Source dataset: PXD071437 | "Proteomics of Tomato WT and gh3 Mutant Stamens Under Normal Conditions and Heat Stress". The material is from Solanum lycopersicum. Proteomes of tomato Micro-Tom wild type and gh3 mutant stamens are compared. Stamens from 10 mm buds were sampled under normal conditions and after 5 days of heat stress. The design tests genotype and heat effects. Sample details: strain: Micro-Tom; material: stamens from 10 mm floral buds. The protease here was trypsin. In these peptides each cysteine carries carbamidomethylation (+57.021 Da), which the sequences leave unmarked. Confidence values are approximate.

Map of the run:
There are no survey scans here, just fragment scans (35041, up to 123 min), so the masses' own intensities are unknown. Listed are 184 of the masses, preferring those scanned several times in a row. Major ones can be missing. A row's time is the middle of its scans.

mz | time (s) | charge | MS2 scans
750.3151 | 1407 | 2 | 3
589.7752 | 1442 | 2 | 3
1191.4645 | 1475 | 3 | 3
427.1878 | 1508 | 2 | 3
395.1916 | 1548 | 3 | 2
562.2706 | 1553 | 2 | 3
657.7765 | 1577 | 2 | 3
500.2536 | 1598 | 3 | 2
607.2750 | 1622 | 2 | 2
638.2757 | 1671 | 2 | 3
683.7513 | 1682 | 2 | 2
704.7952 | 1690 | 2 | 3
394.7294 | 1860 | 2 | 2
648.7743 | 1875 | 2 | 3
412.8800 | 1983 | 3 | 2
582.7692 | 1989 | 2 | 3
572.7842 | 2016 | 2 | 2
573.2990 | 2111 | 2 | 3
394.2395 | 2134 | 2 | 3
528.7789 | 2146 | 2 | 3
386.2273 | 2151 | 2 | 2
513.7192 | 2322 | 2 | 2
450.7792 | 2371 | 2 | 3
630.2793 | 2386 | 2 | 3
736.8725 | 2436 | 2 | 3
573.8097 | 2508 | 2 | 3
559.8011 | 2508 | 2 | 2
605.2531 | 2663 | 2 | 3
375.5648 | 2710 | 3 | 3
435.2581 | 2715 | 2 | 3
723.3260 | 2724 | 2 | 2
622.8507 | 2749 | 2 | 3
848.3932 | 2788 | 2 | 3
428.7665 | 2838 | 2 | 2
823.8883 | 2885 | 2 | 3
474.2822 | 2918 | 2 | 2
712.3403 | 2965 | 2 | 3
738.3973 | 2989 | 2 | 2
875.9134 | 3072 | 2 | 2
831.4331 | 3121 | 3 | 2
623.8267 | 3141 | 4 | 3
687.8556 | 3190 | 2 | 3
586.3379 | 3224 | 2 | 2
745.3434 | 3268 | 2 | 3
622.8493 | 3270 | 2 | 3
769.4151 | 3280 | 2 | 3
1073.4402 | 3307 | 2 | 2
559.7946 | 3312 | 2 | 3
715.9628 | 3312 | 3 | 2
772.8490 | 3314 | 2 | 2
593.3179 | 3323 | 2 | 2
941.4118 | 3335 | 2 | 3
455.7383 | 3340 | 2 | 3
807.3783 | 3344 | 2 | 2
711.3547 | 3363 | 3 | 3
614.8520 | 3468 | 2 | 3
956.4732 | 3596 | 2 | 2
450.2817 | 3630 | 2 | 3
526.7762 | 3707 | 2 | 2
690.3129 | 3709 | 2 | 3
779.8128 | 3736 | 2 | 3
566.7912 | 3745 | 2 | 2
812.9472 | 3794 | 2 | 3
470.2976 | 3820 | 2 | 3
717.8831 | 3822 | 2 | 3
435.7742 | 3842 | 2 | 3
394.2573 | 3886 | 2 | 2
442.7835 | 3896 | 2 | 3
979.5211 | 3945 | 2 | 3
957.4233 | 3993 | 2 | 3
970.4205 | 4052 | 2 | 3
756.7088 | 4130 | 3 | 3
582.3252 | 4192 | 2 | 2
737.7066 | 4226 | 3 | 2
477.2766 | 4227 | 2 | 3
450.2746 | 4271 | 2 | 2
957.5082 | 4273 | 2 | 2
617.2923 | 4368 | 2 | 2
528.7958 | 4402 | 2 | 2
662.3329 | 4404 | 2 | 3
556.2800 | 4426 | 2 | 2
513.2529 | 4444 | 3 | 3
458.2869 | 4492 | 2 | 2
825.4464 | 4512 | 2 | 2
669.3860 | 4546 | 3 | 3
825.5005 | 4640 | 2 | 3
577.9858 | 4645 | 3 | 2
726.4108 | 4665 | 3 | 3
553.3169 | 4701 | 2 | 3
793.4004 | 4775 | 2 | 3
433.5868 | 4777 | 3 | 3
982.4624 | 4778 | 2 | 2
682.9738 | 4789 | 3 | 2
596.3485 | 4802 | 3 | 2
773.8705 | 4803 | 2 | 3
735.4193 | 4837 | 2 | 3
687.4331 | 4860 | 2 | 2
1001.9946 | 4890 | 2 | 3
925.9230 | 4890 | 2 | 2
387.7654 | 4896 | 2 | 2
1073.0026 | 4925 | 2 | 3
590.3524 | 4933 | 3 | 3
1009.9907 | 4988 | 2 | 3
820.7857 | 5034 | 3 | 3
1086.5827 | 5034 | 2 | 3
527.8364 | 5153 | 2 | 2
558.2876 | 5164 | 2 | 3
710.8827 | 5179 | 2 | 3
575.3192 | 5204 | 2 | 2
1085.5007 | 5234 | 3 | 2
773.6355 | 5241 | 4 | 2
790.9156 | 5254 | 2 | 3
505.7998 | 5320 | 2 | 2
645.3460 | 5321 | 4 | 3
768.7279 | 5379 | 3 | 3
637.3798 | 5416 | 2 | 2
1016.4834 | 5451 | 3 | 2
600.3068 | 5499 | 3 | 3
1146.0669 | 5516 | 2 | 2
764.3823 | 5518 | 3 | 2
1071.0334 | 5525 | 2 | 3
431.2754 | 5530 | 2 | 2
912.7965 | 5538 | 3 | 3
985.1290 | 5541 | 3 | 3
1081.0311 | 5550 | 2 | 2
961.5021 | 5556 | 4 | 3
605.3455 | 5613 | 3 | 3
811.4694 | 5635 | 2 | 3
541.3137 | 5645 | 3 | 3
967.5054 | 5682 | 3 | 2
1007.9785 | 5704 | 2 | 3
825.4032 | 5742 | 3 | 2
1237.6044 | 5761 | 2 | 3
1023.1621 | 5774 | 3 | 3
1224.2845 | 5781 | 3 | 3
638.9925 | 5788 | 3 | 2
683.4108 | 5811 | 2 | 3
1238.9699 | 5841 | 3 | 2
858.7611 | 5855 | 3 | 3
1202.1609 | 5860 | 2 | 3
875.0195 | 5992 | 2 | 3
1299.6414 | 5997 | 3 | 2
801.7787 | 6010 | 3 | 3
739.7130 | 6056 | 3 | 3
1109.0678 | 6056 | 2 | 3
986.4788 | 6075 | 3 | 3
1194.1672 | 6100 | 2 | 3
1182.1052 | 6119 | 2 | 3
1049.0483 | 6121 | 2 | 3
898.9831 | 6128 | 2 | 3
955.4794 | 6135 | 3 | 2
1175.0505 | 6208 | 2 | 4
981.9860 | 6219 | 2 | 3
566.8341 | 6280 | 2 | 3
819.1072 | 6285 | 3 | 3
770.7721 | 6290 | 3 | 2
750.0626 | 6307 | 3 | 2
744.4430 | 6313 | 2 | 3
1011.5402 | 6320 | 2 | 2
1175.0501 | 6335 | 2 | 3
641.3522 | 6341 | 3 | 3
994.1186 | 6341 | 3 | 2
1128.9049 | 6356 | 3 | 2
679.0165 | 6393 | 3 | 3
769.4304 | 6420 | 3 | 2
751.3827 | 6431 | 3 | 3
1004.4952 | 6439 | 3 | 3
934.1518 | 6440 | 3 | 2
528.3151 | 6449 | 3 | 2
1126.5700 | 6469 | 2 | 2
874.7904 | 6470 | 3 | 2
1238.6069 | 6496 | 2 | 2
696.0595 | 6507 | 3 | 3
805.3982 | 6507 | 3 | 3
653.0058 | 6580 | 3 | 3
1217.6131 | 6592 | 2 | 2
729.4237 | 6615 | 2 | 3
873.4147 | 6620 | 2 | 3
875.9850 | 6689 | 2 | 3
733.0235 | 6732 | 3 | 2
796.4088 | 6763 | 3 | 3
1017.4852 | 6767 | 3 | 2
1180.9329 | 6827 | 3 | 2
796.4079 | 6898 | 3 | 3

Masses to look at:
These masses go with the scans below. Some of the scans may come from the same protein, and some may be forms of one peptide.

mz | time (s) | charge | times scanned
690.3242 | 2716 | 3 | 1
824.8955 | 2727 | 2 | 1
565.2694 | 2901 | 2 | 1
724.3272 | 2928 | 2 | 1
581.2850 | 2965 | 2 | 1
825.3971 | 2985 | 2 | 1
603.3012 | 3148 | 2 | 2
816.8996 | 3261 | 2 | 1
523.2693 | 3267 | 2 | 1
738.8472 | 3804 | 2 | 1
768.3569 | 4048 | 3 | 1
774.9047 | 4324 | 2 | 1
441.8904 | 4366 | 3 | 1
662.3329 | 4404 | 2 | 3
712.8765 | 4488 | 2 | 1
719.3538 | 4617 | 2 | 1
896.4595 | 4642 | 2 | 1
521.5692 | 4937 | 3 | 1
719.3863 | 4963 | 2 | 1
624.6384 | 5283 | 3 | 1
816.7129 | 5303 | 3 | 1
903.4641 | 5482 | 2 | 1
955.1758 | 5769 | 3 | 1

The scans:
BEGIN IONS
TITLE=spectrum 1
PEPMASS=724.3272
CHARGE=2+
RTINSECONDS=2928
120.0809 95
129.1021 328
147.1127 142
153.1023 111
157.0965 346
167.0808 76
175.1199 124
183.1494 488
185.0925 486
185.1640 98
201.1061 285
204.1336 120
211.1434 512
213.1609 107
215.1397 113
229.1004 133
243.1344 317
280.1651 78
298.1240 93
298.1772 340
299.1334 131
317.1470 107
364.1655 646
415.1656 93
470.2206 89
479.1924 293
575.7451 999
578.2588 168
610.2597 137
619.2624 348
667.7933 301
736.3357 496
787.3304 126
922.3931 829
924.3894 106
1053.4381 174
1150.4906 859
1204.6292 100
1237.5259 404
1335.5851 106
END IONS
Putative peptide: LPSPMGESAVDCGK
Estimated probability: 90%
Also possible: none
Source protein: Aspartic proteinase (LOC101258506, A0A3Q7EX61)
Annotated peaks:
147.1127 → y(1)+
204.1336 → y(2)+
364.1655 → y(3)+
479.1924 → y(4)+
578.2588 → y(5)+
736.3357 → y(7)+
922.3931 → y(9)+
1053.4381 → y(10)+
1150.4906 → y(11)+
575.7451 → y(11)++
1237.5259 → y(12)+
619.2624 → y(12)++
667.7933 → y(13)++
211.1434 → b(2)+
298.1772 → b(3)+
129.1021 → y(1)-H2O+
610.2597 → y(12)-H2O++
280.1651 → b(3)-H2O+
183.1494 → a(2)+
157.0965 → int PS-CO
167.0808 → int PS-H2O
185.0925 → int PS
201.1061 → int PM-CO
229.1004 → int PM
415.1656 → int PMGE

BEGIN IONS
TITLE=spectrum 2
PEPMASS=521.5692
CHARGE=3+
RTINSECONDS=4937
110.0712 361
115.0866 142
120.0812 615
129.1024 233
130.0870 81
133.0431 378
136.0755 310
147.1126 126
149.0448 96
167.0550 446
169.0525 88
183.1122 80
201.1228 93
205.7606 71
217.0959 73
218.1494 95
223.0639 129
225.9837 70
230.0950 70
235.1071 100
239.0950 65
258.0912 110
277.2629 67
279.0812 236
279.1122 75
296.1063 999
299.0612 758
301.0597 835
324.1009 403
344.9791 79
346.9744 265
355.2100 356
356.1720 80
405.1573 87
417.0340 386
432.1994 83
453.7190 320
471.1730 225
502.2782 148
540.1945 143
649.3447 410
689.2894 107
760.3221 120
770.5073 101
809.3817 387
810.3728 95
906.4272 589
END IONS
Putative peptide: CYFSVPCFFHAK
Estimated probability: 99%
Also possible: none
Source protein: Aspartic proteinase (LOC101258506, A0A3Q7EX61)
Annotated peaks:
147.1126 → y(1)+
218.1494 → y(2)+
355.2100 → y(3)+
502.2782 → y(4)+
649.3447 → y(5)+
809.3817 → y(6)+
906.4272 → y(7)+
453.7190 → y(7)++
324.1009 → b(2)+
471.1730 → b(3)+
129.1024 → y(1)-H2O+
130.0870 → y(1)-NH3+
201.1228 → y(2)-NH3+
540.1945 → b(4)-H2O+
133.0431 → a(1)+
296.1063 → a(2)+
217.0959 → int FS-H2O
230.0950 → int PC-CO
235.1071 → int FS
258.0912 → int PC
356.1720 → int FHA
405.1573 → int PCF
689.2894 → int PCFFH
760.3221 → int PCFFHA
110.0712 → immonium H
120.0812 → immonium F
136.0755 → immonium Y

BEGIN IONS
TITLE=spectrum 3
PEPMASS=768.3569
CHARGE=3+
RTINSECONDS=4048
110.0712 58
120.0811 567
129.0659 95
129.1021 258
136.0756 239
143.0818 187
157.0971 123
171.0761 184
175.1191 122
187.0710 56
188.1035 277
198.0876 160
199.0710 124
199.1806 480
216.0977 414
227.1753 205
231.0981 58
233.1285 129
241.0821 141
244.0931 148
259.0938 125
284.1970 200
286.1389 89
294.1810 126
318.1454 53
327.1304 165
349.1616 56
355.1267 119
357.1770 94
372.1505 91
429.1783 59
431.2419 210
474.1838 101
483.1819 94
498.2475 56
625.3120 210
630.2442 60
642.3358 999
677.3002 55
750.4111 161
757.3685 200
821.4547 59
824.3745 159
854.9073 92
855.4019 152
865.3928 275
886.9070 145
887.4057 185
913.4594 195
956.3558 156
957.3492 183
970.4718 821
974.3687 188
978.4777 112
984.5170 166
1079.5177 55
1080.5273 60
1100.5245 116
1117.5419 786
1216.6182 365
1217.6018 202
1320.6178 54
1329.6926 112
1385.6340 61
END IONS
Putative peptide: NTEEEQGGEIVFGGVDPNHFK
Estimated probability: 99%
Also possible: none
Source protein: Aspartic proteinase (LOC101258506, A0A3Q7EX61)
Annotated peaks:
294.1810 → y(2)+
431.2419 → y(3)+
642.3358 → y(5)+
757.3685 → y(6)+
913.4594 → y(8)+
970.4718 → y(9)+
1117.5419 → y(10)+
1216.6182 → y(11)+
1329.6926 → y(12)+
216.0977 → b(2)+
474.1838 → b(4)+
974.3687 → b(9)+
129.1021 → y(1)-H2O+
625.3120 → y(5)-NH3+
1100.5245 → y(10)-NH3+
198.0876 → b(2)-H2O+
199.0710 → b(2)-NH3+
327.1304 → b(3)-H2O+
956.3558 → b(9)-H2O+
957.3492 → b(9)-NH3+
188.1035 → a(2)+
157.0971 → int GV
187.0710 → int GE
231.0981 → int TE
241.0821 → int EE-H2O
244.0931 → int GGE
259.0938 → int EE
349.1616 → int PNH
357.1770 → int GGEI
372.1505 → int EQGG
110.0712 → immonium H
120.0811 → immonium F

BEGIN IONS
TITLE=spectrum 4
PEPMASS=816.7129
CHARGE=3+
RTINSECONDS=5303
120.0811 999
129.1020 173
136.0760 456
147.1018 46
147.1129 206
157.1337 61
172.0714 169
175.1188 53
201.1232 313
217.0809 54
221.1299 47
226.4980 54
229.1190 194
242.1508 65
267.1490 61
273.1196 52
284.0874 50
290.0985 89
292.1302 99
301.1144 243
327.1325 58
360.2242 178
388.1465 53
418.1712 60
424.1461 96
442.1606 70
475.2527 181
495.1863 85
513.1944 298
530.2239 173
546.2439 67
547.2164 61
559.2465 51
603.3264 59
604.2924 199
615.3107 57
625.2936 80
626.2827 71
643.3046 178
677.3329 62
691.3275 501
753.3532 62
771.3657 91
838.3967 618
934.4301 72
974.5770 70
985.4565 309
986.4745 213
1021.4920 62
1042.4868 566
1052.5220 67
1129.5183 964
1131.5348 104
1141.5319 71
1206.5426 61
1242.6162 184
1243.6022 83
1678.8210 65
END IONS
Putative peptide: NGESAAIQYGSGAISGFFSEDNVK
Estimated probability: 99%
Also possible: none
Source protein: Aspartic proteinase (LOC101258506, A0A3Q7EX61)
Annotated peaks:
147.1129 → y(1)+
360.2242 → y(3)+
475.2527 → y(4)+
604.2924 → y(5)+
691.3275 → y(6)+
838.3967 → y(7)+
985.4565 → y(8)+
1042.4868 → y(9)+
1129.5183 → y(10)+
1242.6162 → y(11)+
172.0714 → b(2)+
301.1144 → b(3)+
388.1465 → b(4)+
530.2239 → b(6)+
643.3046 → b(7)+
771.3657 → b(8)+
934.4301 → b(9)+
1206.5426 → b(13)+
129.1020 → y(1)-H2O+
986.4745 → y(19)-H2O++
284.0874 → b(3)-NH3+
442.1606 → b(5)-NH3+
513.1944 → b(6)-NH3+
625.2936 → b(7)-H2O+
626.2827 → b(7)-NH3+
753.3532 → b(8)-H2O+
273.1196 → a(3)+
615.3107 → a(7)+
201.1232 → int IS
217.0809 → int ES
242.1508 → int IQ
292.1302 → int QY
120.0811 → immonium F
136.0760 → immonium Y

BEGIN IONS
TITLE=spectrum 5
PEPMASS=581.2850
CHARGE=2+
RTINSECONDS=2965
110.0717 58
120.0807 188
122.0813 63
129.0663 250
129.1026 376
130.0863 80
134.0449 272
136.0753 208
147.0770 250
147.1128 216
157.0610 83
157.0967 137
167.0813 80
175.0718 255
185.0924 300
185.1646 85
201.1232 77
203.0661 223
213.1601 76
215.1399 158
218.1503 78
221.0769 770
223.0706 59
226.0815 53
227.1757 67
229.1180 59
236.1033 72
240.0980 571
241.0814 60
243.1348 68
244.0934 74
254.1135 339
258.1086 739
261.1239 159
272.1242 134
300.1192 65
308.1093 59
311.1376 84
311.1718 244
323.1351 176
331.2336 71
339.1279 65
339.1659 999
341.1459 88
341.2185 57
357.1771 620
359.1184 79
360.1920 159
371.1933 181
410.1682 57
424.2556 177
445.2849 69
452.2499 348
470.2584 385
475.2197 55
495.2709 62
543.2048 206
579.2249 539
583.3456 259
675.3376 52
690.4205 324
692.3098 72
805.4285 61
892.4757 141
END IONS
Putative peptide: EQVILPSSSSD
Estimated probability: 99%
Also possible: none
Source protein: Cupin type-1 domain-containing protein (A0A3Q7H0A9)
Annotated peaks:
134.0449 → y(1)+
221.0769 → y(2)+
308.1093 → y(3)+
579.2249 → y(6)+
692.3098 → y(7)+
258.1086 → b(2)+
357.1771 → b(3)+
470.2584 → b(4)+
583.3456 → b(5)+
203.0661 → y(2)-H2O+
240.0980 → b(2)-H2O+
241.0814 → b(2)-NH3+
339.1659 → b(3)-H2O+
452.2499 → b(4)-H2O+
147.0770 → int SS-CO
157.0610 → int SS-H2O
157.0967 → int PS-CO
167.0813 → int PS-H2O
175.0718 → int SS
185.0924 → int PS
185.1646 → int VI-CO
213.1601 → int VI
227.1757 → int IL
254.1135 → int PSS-H2O
272.1242 → int PSS
341.2185 → int QVI

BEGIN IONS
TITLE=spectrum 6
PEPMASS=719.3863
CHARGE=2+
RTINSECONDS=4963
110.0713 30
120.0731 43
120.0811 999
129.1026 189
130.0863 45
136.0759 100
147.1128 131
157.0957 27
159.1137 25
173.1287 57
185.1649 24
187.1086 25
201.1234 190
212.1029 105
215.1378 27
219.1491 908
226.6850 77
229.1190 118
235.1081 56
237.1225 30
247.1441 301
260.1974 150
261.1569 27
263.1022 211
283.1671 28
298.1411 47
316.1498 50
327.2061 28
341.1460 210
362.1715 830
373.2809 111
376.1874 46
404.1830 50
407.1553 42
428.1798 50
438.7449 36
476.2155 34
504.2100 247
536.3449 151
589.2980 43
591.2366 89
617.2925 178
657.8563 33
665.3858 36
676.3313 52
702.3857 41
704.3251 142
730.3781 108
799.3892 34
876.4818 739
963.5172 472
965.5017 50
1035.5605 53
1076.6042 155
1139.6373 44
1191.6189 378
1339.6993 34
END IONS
Putative peptide: VFDLSPNEYILK
Estimated probability: 99%
Also possible: none
Source protein: Aspartic proteinase (LOC101258506, A0A3Q7EX61)
Annotated peaks:
147.1128 → y(1)+
260.1974 → y(2)+
373.2809 → y(3)+
536.3449 → y(4)+
665.3858 → y(5)+
876.4818 → y(7)+
438.7449 → y(7)++
963.5172 → y(8)+
1076.6042 → y(9)+
1191.6189 → y(10)+
247.1441 → b(2)+
362.1715 → b(3)+
129.1026 → y(1)-H2O+
130.0863 → y(1)-NH3+
219.1491 → a(2)+
173.1287 → int LS-CO
201.1234 → int LS
212.1029 → int PN
229.1190 → int DL
235.1081 → int FD-CO
263.1022 → int FD
298.1411 → int DLS-H2O
316.1498 → int DLS
341.1460 → int PNE
376.1874 → int FDL
407.1553 → int NEY
428.1798 → int SPNE
504.2100 → int PNEY
617.2925 → int PNEYI
730.3781 → int PNEYIL
120.0811 → immonium F
136.0759 → immonium Y

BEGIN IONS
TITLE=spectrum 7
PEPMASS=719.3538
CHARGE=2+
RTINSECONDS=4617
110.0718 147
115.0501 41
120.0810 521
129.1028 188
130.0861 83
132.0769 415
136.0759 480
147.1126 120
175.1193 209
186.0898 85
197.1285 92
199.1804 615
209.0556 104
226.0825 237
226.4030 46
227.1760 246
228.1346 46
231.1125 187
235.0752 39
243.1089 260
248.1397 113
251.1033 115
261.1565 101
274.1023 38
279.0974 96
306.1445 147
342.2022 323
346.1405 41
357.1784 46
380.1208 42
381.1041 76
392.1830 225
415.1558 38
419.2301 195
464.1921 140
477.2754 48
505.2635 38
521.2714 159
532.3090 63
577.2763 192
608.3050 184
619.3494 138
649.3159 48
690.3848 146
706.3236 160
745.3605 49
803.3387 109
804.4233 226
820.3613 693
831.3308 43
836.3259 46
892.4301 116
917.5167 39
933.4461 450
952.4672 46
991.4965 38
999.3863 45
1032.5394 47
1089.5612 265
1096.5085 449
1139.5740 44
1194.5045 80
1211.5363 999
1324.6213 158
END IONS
Putative peptide: ILDYLNELCER
Estimated probability: 99%
Also possible: none
Source protein: Aspartic proteinase (LOC101258506, A0A3Q7EX61)
Annotated peaks:
175.1193 → y(1)+
464.1921 → y(3)+
577.2763 → y(4)+
706.3236 → y(5)+
820.3613 → y(6)+
933.4461 → y(7)+
1096.5085 → y(8)+
1211.5363 → y(9)+
1324.6213 → y(10)+
227.1760 → b(2)+
342.2022 → b(3)+
505.2635 → b(4)+
803.3387 → y(6)-NH3+
1194.5045 → y(9)-NH3+
199.1804 → a(2)+
228.1346 → int LN
251.1033 → int DY-CO
279.0974 → int DY
357.1784 → int LNE
392.1830 → int LDY
136.0759 → immonium Y

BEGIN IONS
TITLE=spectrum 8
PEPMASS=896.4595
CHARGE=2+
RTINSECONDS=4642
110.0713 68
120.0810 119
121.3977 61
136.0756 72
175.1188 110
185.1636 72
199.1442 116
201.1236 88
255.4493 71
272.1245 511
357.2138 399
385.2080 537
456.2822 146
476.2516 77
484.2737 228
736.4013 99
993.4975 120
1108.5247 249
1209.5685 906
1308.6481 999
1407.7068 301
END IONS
Putative peptide: VGDLVVTDQEFIEATR
Estimated probability: 99%
Also possible: none
Source protein: Aspartic proteinase (LOC101258506, A0A3Q7EX61)
Annotated peaks:
175.1188 → y(1)+
476.2516 → y(4)+
736.4013 → y(6)+
993.4975 → y(8)+
1108.5247 → y(9)+
1209.5685 → y(10)+
1308.6481 → y(11)+
1407.7068 → y(12)+
272.1245 → b(3)+
385.2080 → b(4)+
484.2737 → b(5)+
357.2138 → a(4)+
456.2822 → a(5)+
199.1442 → int VV
201.1236 → int VT
120.0810 → immonium F

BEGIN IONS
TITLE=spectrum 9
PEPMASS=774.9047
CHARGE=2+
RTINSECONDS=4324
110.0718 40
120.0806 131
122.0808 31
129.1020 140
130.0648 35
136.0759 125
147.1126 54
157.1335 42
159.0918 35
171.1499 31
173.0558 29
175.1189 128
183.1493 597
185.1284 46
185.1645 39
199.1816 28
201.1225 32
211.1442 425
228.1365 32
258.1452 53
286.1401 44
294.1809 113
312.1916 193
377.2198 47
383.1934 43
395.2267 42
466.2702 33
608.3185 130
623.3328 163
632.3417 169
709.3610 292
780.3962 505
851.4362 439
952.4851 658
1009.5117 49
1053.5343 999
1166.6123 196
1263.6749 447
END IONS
Putative peptide: no reliable match

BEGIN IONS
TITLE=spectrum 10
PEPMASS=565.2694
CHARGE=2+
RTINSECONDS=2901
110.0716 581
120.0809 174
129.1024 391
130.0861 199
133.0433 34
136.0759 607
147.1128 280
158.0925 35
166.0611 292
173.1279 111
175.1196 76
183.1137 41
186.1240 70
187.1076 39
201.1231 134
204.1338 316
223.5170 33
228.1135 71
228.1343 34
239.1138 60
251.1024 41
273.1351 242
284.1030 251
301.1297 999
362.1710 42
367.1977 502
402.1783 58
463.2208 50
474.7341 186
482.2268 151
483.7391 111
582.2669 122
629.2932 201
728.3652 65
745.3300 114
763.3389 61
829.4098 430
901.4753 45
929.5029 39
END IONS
Putative peptide: YHTVFDYGK
Estimated probability: 99%
Also possible: none
Source protein: Aspartic proteinase (LOC101258506, A0A3Q7EX61)
Annotated peaks:
147.1128 → y(1)+
204.1338 → y(2)+
367.1977 → y(3)+
482.2268 → y(4)+
629.2932 → y(5)+
728.3652 → y(6)+
829.4098 → y(7)+
483.7391 → y(8)++
301.1297 → b(2)+
402.1783 → b(3)+
763.3389 → b(6)+
129.1024 → y(1)-H2O+
130.0861 → y(1)-NH3+
186.1240 → y(2)-H2O+
187.1076 → y(2)-NH3+
474.7341 → y(8)-H2O++
745.3300 → b(6)-H2O+
273.1351 → a(2)+
173.1279 → int TV-CO
183.1137 → int TV-H2O
201.1231 → int TV
239.1138 → int HT
362.1710 → int VFD
463.2208 → int TVFD
110.0716 → immonium H
120.0809 → immonium F
136.0759 → immonium Y

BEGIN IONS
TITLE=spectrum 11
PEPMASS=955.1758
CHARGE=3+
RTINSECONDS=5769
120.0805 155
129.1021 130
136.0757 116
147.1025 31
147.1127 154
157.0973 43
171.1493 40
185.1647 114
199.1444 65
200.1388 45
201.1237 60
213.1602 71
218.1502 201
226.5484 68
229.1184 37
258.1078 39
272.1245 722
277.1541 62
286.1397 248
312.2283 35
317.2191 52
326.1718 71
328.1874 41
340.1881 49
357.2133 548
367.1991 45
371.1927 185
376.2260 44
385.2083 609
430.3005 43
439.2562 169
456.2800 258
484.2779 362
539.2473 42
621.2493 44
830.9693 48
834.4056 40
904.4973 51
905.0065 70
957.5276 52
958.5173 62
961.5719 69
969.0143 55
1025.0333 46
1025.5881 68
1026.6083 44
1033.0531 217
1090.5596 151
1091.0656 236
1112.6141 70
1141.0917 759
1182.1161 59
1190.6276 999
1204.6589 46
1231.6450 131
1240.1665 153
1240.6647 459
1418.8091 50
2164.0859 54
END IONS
Relative to scan 8, the neutral mass is about 1071.60 Da heavier. Recurring here: scan 8's b(3)+, b(4)+ and b(5)+.
Putative peptide: VGDLVVTDQEFIEATREPSVTFLVAK
Estimated probability: 99%
Also possible: none
Source protein: Aspartic proteinase (LOC101258506, A0A3Q7EX61)
Annotated peaks:
147.1127 → y(1)+
218.1502 → y(2)+
317.2191 → y(3)+
430.3005 → y(4)+
961.5719 → y(9)+
1418.8091 → y(13)+
830.9693 → y(15)++
904.4973 → y(16)++
969.0143 → y(17)++
1033.0531 → y(18)++
1090.5596 → y(19)++
1141.0917 → y(20)++
1190.6276 → y(21)++
1240.1665 → y(22)++
157.0973 → b(2)+
272.1245 → b(3)+
385.2083 → b(4)+
484.2779 → b(5)+
200.1388 → y(2)-H2O+
201.1237 → y(2)-NH3+
1182.1161 → y(21)-NH3++
1231.6450 → y(22)-NH3++
367.1991 → b(4)-H2O+
129.1021 → a(2)+
357.2133 → a(4)+
456.2800 → a(5)+
171.1493 → int VV-CO
185.1647 → int LV-CO
199.1444 → int VV
213.1602 → int LV
229.1184 → int DL
258.1078 → int QE
286.1397 → int GDL
312.2283 → int LVV
328.1874 → int DLV
120.0805 → immonium F
905.0065 → y(16)++ isotope
1091.0656 → y(19)++ isotope

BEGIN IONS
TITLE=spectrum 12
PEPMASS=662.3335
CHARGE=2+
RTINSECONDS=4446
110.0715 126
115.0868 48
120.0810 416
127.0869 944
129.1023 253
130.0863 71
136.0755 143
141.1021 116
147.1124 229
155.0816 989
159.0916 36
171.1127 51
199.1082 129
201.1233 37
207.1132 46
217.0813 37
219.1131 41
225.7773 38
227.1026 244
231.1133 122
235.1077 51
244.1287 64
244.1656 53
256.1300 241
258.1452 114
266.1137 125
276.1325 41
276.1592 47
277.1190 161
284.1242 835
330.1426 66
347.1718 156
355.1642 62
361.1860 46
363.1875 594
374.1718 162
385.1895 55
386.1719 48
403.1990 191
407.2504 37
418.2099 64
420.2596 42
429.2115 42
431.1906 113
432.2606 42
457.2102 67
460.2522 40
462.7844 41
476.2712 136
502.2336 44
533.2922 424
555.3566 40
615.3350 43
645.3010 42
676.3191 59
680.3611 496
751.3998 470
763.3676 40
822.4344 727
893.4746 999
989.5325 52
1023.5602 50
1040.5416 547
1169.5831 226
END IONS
Putative peptide: GPEFAAAFGISEK
Estimated probability: 99%
Also possible: none
Source protein: Cupin type-1 domain-containing protein (A0A3Q7H0A9)
Annotated peaks:
147.1124 → y(1)+
276.1592 → y(2)+
363.1875 → y(3)+
476.2712 → y(4)+
533.2922 → y(5)+
680.3611 → y(6)+
751.3998 → y(7)+
822.4344 → y(8)+
893.4746 → y(9)+
1040.5416 → y(10)+
1169.5831 → y(11)+
155.0816 → b(2)+
284.1242 → b(3)+
431.1906 → b(4)+
502.2336 → b(5)+
129.1023 → y(1)-H2O+
130.0863 → y(1)-NH3+
258.1452 → y(2)-H2O+
266.1137 → b(3)-H2O+
127.0869 → a(2)+
256.1300 → a(3)+
403.1990 → a(4)+
171.1127 → int GI
199.1082 → int PE-CO
201.1233 → int IS
217.0813 → int SE
219.1131 → int FA
227.1026 → int PE
276.1325 → int AFG
277.1190 → int EF
347.1718 → int AAFG
361.1860 → int FAAA
374.1718 → int PEF
120.0810 → immonium F

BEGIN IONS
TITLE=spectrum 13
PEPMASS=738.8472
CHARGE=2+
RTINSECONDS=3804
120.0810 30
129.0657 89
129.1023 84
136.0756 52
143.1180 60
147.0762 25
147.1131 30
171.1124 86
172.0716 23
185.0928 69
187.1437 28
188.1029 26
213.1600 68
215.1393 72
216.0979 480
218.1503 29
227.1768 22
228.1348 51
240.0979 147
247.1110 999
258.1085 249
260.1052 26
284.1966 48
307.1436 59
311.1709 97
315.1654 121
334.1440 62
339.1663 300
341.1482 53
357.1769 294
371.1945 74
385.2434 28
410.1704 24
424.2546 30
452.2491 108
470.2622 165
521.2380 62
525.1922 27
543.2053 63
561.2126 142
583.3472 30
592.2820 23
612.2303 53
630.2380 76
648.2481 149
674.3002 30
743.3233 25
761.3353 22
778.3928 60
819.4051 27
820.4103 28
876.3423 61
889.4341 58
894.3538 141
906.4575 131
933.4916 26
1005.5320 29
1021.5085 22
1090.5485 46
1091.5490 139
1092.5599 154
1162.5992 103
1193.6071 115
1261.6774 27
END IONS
Compared with scan 5, the neutral mass is about 315.12 Da heavier. Recurring here: scan 5's b(2)+, b(3)+, b(4)+ and b(5)+. Moved by the same mass: that scan's y(6)+ to 894.3538 (y(9)+ here).
Putative peptide: EQVILPSSSSDSPM
Estimated probability: 90%
Also possible: none
Source protein: Cupin type-1 domain-containing protein (A0A3Q7H0A9)
Annotated peaks:
247.1110 → y(2)+
334.1440 → y(3)+
894.3538 → y(9)+
258.1085 → b(2)+
357.1769 → b(3)+
470.2622 → b(4)+
583.3472 → b(5)+
876.3423 → y(9)-H2O+
240.0979 → b(2)-H2O+
339.1663 → b(3)-H2O+
452.2491 → b(4)-H2O+
185.0928 → int PS
213.1600 → int VI
227.1768 → int IL
228.1348 → int QV
561.2126 → int PSSSSD

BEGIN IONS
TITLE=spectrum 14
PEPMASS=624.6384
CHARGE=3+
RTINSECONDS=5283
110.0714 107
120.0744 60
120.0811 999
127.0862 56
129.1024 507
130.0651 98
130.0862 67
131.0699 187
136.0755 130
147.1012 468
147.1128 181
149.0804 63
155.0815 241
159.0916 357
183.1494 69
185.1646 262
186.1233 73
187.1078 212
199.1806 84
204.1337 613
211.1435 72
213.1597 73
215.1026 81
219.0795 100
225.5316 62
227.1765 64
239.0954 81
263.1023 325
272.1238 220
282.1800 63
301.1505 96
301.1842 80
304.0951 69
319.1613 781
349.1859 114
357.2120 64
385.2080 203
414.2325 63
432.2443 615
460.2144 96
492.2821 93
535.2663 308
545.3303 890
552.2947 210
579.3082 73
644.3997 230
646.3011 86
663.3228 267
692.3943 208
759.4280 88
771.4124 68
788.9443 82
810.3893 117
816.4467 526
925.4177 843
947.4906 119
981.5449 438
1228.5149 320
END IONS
Putative peptide: KGYWQFDMGDVLIDGK
Estimated probability: 99%
Also possible: none
Source protein: Aspartic proteinase (LOC101258506, A0A3Q7EX61)
Annotated peaks:
147.1128 → y(1)+
204.1337 → y(2)+
319.1613 → y(3)+
432.2443 → y(4)+
545.3303 → y(5)+
644.3997 → y(6)+
759.4280 → y(7)+
816.4467 → y(8)+
947.4906 → y(9)+
186.1233 → b(2)+
349.1859 → b(3)+
535.2663 → b(4)+
663.3228 → b(5)+
810.3893 → b(6)+
925.4177 → b(7)+
1228.5149 → b(10)+
129.1024 → y(1)-H2O+
130.0862 → y(1)-NH3+
187.1078 → y(2)-NH3+
301.1505 → y(3)-H2O+
414.2325 → y(4)-H2O+
646.3011 → b(5)-NH3+
185.1646 → int VL-CO
199.1806 → int LI-CO
213.1597 → int VL
215.1026 → int DV
227.1765 → int LI
263.1023 → int FD
272.1238 → int GDV
304.0951 → int DMG
385.2080 → int GDVL
120.0811 → immonium F
136.0755 → immonium Y
159.0916 → immonium W

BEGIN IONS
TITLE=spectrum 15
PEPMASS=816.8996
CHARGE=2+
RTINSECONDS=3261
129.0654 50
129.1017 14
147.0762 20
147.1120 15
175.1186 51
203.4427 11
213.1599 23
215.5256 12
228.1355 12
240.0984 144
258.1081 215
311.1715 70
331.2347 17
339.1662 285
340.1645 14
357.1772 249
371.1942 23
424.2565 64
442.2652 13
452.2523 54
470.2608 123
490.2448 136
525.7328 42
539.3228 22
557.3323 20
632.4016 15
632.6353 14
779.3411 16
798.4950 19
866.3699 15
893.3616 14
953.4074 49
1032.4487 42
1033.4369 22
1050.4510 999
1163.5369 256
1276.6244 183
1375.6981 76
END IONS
Relative to scan 13, the neutral mass is about 156.10 Da heavier. The peaks in common include scan 13's b(2)+, b(3)+ and b(4)+. Moved by the same mass: scan 13's y(3)+ to 490.2448 (y(4)+ here), y(9)+ to 1050.4510 (y(10)+ here).
Putative peptide: EQVILPSSSSDSPMR
Estimated probability: 99%
Also possible: none
Source protein: Cupin type-1 domain-containing protein (A0A3Q7H0A9)
Annotated peaks:
175.1186 → y(1)+
490.2448 → y(4)+
779.3411 → y(7)+
866.3699 → y(8)+
953.4074 → y(9)+
1050.4510 → y(10)+
525.7328 → y(10)++
1163.5369 → y(11)+
1276.6244 → y(12)+
1375.6981 → y(13)+
258.1081 → b(2)+
357.1772 → b(3)+
470.2608 → b(4)+
1032.4487 → y(10)-H2O+
1033.4369 → y(10)-NH3+
240.0984 → b(2)-H2O+
339.1662 → b(3)-H2O+
452.2523 → b(4)-H2O+
442.2652 → a(4)+
213.1599 → int VI
228.1355 → int QV

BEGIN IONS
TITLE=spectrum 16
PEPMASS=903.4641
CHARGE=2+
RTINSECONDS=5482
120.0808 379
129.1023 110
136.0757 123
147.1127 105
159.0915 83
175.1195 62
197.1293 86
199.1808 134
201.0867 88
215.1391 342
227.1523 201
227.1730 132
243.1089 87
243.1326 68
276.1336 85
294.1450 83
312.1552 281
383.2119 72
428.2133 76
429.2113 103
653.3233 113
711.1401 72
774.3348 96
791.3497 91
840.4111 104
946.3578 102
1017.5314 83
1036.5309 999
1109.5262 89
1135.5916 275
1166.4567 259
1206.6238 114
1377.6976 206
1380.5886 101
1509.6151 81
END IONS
Putative peptide: EISVGNAVPVWYNMVK
Estimated probability: 90%
Also possible: none
Source protein: Aspartic proteinase (LOC101258506, A0A3Q7EX61)
Annotated peaks:
147.1127 → y(1)+
840.4111 → y(6)+
1036.5309 → y(8)+
1135.5916 → y(9)+
1206.6238 → y(10)+
1377.6976 → y(12)+
243.1326 → b(2)+
129.1023 → y(1)-H2O+
312.1552 → b(3)-H2O+
653.3233 → b(7)-H2O+
215.1391 → a(2)+
197.1293 → int VP
243.1089 → int GNA
791.3497 → int PVWYNM
136.0757 → immonium Y
159.0915 → immonium W

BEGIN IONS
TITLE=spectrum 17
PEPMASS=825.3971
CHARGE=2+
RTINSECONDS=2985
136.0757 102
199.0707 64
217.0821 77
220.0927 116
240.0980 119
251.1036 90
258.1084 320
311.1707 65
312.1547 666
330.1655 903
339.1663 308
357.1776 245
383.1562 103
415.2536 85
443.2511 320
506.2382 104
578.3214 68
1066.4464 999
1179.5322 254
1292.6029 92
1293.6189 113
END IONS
Putative peptide: EQVILPSSSSDSPM[Oxidation]R with an M+1 precursor
Estimated probability: 90%
Also possible: none
Source protein: Cupin type-1 domain-containing protein (A0A3Q7H0A9)
Annotated peaks:
506.2382 → y(4)+
1066.4464 → y(10)+
1179.5322 → y(11)+
1292.6029 → y(12)+
258.1084 → b(2)+
357.1776 → b(3)+
240.0980 → b(2)-H2O+
339.1663 → b(3)-H2O+

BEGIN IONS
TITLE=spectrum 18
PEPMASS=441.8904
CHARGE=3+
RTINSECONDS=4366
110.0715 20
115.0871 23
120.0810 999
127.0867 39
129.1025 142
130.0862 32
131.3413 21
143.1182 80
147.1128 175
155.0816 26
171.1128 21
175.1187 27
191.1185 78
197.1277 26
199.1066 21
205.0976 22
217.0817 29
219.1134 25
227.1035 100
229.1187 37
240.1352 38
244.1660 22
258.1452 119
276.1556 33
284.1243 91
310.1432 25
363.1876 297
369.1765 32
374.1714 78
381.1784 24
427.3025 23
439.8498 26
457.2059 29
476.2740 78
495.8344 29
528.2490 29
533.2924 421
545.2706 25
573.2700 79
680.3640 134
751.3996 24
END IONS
Same neutral mass as scan 12, in a different charge state. The peaks in common include scan 12's b(3)+, y(1)+, y(2)+, y(3)+, y(4)+, y(5)+, y(6)+ and y(7)+.
Putative peptide: GPEFAAAFGISEK
Estimated probability: 99%
Also possible: none
Source protein: Cupin type-1 domain-containing protein (A0A3Q7H0A9)
Annotated peaks:
147.1128 → y(1)+
276.1556 → y(2)+
363.1876 → y(3)+
476.2740 → y(4)+
533.2924 → y(5)+
680.3640 → y(6)+
751.3996 → y(7)+
155.0816 → b(2)+
284.1243 → b(3)+
573.2700 → b(6)+
129.1025 → y(1)-H2O+
130.0862 → y(1)-NH3+
258.1452 → y(2)-H2O+
127.0867 → a(2)+
545.2706 → a(6)+
143.1182 → int GI-CO
171.1128 → int GI
191.1185 → int FA-CO
199.1066 → int PE-CO
205.0976 → int FG
217.0817 → int SE
219.1134 → int FA
227.1035 → int PE
374.1714 → int PEF
120.0810 → immonium F

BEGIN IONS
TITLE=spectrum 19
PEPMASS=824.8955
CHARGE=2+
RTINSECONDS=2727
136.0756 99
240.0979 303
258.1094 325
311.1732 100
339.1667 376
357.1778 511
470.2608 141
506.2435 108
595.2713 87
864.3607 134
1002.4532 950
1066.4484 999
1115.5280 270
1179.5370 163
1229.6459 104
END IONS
Relative to scan 15, this peptide measures about 15.99 Da heavier. Shared peaks include scan 15's b(2)+, b(3)+ and b(4)+. Moved by the same mass: that scan's y(4)+ to 506.2435, y(10)+ to 1066.4484, y(11)+ to 1179.5370.
Putative peptide: EQVILPSSSSDSPM[Oxidation]R
Estimated probability: 90%
Also possible: none
Source protein: Cupin type-1 domain-containing protein (A0A3Q7H0A9)
Annotated peaks:
506.2435 → y(4)+
1066.4484 → y(10)+
1179.5370 → y(11)+
258.1094 → b(2)+
357.1778 → b(3)+
470.2608 → b(4)+
864.3607 → y(8)-H2O+
1002.4532 → y(10)-CH4SO+
240.0979 → b(2)-H2O+
339.1667 → b(3)-H2O+

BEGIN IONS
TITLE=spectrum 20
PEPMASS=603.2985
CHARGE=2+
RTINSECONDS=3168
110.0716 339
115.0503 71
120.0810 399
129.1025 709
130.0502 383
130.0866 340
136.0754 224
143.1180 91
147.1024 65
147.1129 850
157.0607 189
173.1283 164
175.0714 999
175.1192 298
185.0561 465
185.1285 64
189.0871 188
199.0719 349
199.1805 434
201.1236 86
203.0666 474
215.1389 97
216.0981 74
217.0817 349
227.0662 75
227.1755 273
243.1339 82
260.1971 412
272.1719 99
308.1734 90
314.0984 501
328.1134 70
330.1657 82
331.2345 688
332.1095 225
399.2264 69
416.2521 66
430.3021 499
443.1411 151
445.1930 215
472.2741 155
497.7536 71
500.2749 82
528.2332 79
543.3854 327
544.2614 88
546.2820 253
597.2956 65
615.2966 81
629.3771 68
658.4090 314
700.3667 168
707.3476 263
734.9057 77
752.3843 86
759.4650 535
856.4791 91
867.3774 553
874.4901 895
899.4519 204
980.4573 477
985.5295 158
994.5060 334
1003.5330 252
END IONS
Putative peptide: DSEDTDIVALK
Estimated probability: 99%
Also possible: none
Source protein: Aspartic proteinase (LOC101258506, A0A3Q7EX61)
Annotated peaks:
147.1129 → y(1)+
260.1971 → y(2)+
331.2345 → y(3)+
430.3021 → y(4)+
543.3854 → y(5)+
658.4090 → y(6)+
759.4650 → y(7)+
874.4901 → y(8)+
1003.5330 → y(9)+
203.0666 → b(2)+
332.1095 → b(3)+
129.1025 → y(1)-H2O+
130.0866 → y(1)-NH3+
856.4791 → y(8)-H2O+
985.5295 → y(9)-H2O+
185.0561 → b(2)-H2O+
314.0984 → b(3)-H2O+
175.0714 → a(2)+
185.1285 → int AL
189.0871 → int SE-CO
199.0719 → int SE-H2O
217.0817 → int SE
330.1657 → int TDI
399.2264 → int DIVA
445.1930 → int DTDI

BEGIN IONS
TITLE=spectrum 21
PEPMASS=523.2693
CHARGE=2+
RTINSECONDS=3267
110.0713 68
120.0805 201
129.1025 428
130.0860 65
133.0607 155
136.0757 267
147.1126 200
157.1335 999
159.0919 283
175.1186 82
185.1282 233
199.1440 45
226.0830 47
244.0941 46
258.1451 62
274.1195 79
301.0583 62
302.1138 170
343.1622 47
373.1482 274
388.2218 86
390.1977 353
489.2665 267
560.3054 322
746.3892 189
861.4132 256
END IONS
Putative peptide: ALDWAVNEK
Estimated probability: 99%
Also possible: none
Source protein: Clp R domain-containing protein (LOC101246403, A0A3Q7FDK1)
Annotated peaks:
147.1126 → y(1)+
390.1977 → y(3)+
489.2665 → y(4)+
560.3054 → y(5)+
746.3892 → y(6)+
861.4132 → y(7)+
185.1282 → b(2)+
129.1025 → y(1)-H2O+
130.0860 → y(1)-NH3+
258.1451 → y(2)-H2O+
157.1335 → a(2)+
226.0830 → int NE-H2O
244.0941 → int NE
274.1195 → int DW-CO
302.1138 → int DW
343.1622 → int VNE
373.1482 → int DWA
159.0919 → immonium W

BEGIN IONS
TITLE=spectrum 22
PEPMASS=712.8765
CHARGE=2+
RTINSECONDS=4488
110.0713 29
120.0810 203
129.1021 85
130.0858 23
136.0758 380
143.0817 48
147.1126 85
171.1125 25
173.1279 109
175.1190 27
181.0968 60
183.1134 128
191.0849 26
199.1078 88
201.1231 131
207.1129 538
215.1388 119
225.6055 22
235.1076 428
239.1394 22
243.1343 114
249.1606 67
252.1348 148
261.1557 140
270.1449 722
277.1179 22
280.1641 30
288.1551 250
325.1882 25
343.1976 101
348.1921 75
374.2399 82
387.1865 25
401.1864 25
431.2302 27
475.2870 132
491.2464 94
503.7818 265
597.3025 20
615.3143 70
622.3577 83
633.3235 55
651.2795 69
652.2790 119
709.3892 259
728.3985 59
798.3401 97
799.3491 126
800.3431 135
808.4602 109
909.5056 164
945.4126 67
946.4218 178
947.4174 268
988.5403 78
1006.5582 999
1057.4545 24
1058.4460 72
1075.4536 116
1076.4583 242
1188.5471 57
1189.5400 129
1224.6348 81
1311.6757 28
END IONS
Putative peptide: LSSMPTVSFTIGGK
Estimated probability: 99%
Also possible: none
Source protein: Aspartic proteinase (LOC101258506, A0A3Q7EX61)
Annotated peaks:
147.1126 → y(1)+
261.1557 → y(3)+
374.2399 → y(4)+
475.2870 → y(5)+
622.3577 → y(6)+
709.3892 → y(7)+
808.4602 → y(8)+
909.5056 → y(9)+
1006.5582 → y(10)+
503.7818 → y(10)++
1224.6348 → y(12)+
1311.6757 → y(13)+
201.1231 → b(2)+
288.1551 → b(3)+
129.1021 → y(1)-H2O+
130.0858 → y(1)-NH3+
988.5403 → y(10)-H2O+
183.1134 → b(2)-H2O+
270.1449 → b(3)-H2O+
401.1864 → b(4)-H2O+
173.1279 → a(2)+
171.1125 → int IG
181.0968 → int PT-H2O
199.1078 → int PT
215.1388 → int TI
633.3235 → int PTVSFT
120.0810 → immonium F
Probable co-eluting peptide: AYLEFFCSQEK, 2+, precursor 711.32. Ions: b(2)+ 235.1076, b(3)+ 348.1921, y(4)+ 491.2464, y(5)+ 651.2795, y(6)+ 798.3401, y(7)+ 945.4126

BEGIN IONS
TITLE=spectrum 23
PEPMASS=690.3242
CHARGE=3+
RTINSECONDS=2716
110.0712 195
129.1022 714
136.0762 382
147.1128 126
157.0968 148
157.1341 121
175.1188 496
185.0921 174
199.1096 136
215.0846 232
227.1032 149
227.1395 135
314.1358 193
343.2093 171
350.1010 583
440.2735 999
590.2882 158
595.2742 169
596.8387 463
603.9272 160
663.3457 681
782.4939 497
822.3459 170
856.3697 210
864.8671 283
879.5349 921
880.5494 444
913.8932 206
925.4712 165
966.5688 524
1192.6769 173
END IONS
Putative peptide: SDM[Oxidation]YYSNPESPPLTKPAR
Estimated probability: 90%
Also possible: none
Source protein: Clp R domain-containing protein (LOC101246403, A0A3Q7FDK1)
Annotated peaks:
175.1188 → y(1)+
343.2093 → y(3)+
782.4939 → y(7)+
879.5349 → y(8)+
440.2735 → y(8)++
966.5688 → y(9)+
1192.6769 → y(11)+
596.8387 → y(11)++
350.1010 → b(3)+
157.0968 → int SP-CO
185.0921 → int SP
199.1096 → int PE-CO
227.1032 → int PE
314.1358 → int PES
136.0762 → immonium Y

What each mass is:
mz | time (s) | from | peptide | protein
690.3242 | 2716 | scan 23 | SDM[Oxidation]YYSNPESPPLTKPAR | Clp R domain-containing protein (A0A3Q7FDK1)
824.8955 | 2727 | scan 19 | EQVILPSSSSDSPM[Oxidation]R | Cupin type-1 domain-containing protein (A0A3Q7H0A9)
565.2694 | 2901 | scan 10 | YHTVFDYGK | Aspartic proteinase (A0A3Q7EX61)
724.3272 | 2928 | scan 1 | LPSPMGESAVDCGK | Aspartic proteinase (A0A3Q7EX61)
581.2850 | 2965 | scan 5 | EQVILPSSSSD | Cupin type-1 domain-containing protein (A0A3Q7H0A9)
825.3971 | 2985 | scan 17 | EQVILPSSSSDSPM[Oxidation]R with an M+1 precursor | Cupin type-1 domain-containing protein (A0A3Q7H0A9)
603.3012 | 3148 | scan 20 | DSEDTDIVALK | Aspartic proteinase (A0A3Q7EX61)
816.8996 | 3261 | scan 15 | EQVILPSSSSDSPMR | Cupin type-1 domain-containing protein (A0A3Q7H0A9)
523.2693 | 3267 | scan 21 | ALDWAVNEK | Clp R domain-containing protein (A0A3Q7FDK1)
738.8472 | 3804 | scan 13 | EQVILPSSSSDSPM | Cupin type-1 domain-containing protein (A0A3Q7H0A9)
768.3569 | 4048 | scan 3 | NTEEEQGGEIVFGGVDPNHFK | Aspartic proteinase (A0A3Q7EX61)
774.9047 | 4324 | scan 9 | unknown | -
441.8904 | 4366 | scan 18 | GPEFAAAFGISEK | Cupin type-1 domain-containing protein (A0A3Q7H0A9)
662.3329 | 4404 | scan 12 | GPEFAAAFGISEK | Cupin type-1 domain-containing protein (A0A3Q7H0A9)
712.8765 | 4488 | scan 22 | LSSMPTVSFTIGGK | Aspartic proteinase (A0A3Q7EX61)
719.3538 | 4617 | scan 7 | ILDYLNELCER | Aspartic proteinase (A0A3Q7EX61)
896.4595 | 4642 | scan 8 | VGDLVVTDQEFIEATR | Aspartic proteinase (A0A3Q7EX61)
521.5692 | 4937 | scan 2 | CYFSVPCFFHAK | Aspartic proteinase (A0A3Q7EX61)
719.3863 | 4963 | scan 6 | VFDLSPNEYILK | Aspartic proteinase (A0A3Q7EX61)
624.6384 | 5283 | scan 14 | KGYWQFDMGDVLIDGK | Aspartic proteinase (A0A3Q7EX61)
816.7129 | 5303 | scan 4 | NGESAAIQYGSGAISGFFSEDNVK | Aspartic proteinase (A0A3Q7EX61)
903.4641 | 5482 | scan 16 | EISVGNAVPVWYNMVK | Aspartic proteinase (A0A3Q7EX61)
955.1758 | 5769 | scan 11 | VGDLVVTDQEFIEATREPSVTFLVAK | Aspartic proteinase (A0A3Q7EX61)

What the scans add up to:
- Scans 1, 2, 3, 4, 6, 7, 8, 10, 11, 14, 16, 20 and 22: 13 peptides of Aspartic proteinase (LOC101258506, A0A3Q7EX61). These scans cover residues 70-80, 118-129, 141-190, 201-216, 232-252, 263-278, 407-457 and 493-501 of its 510 residues.
- Scans 5, 12, 13, 15, 17, 18 and 19: 4 peptides of Cupin type-1 domain-containing protein (A0A3Q7H0A9). These scans cover residues 913-925 and 936-950 of its 956 residues.
- Scans 21 and 23: 2 peptides of Clp R domain-containing protein (LOC101246403, A0A3Q7FDK1). These scans cover residues 152-169 and 171-179 of its 235 residues.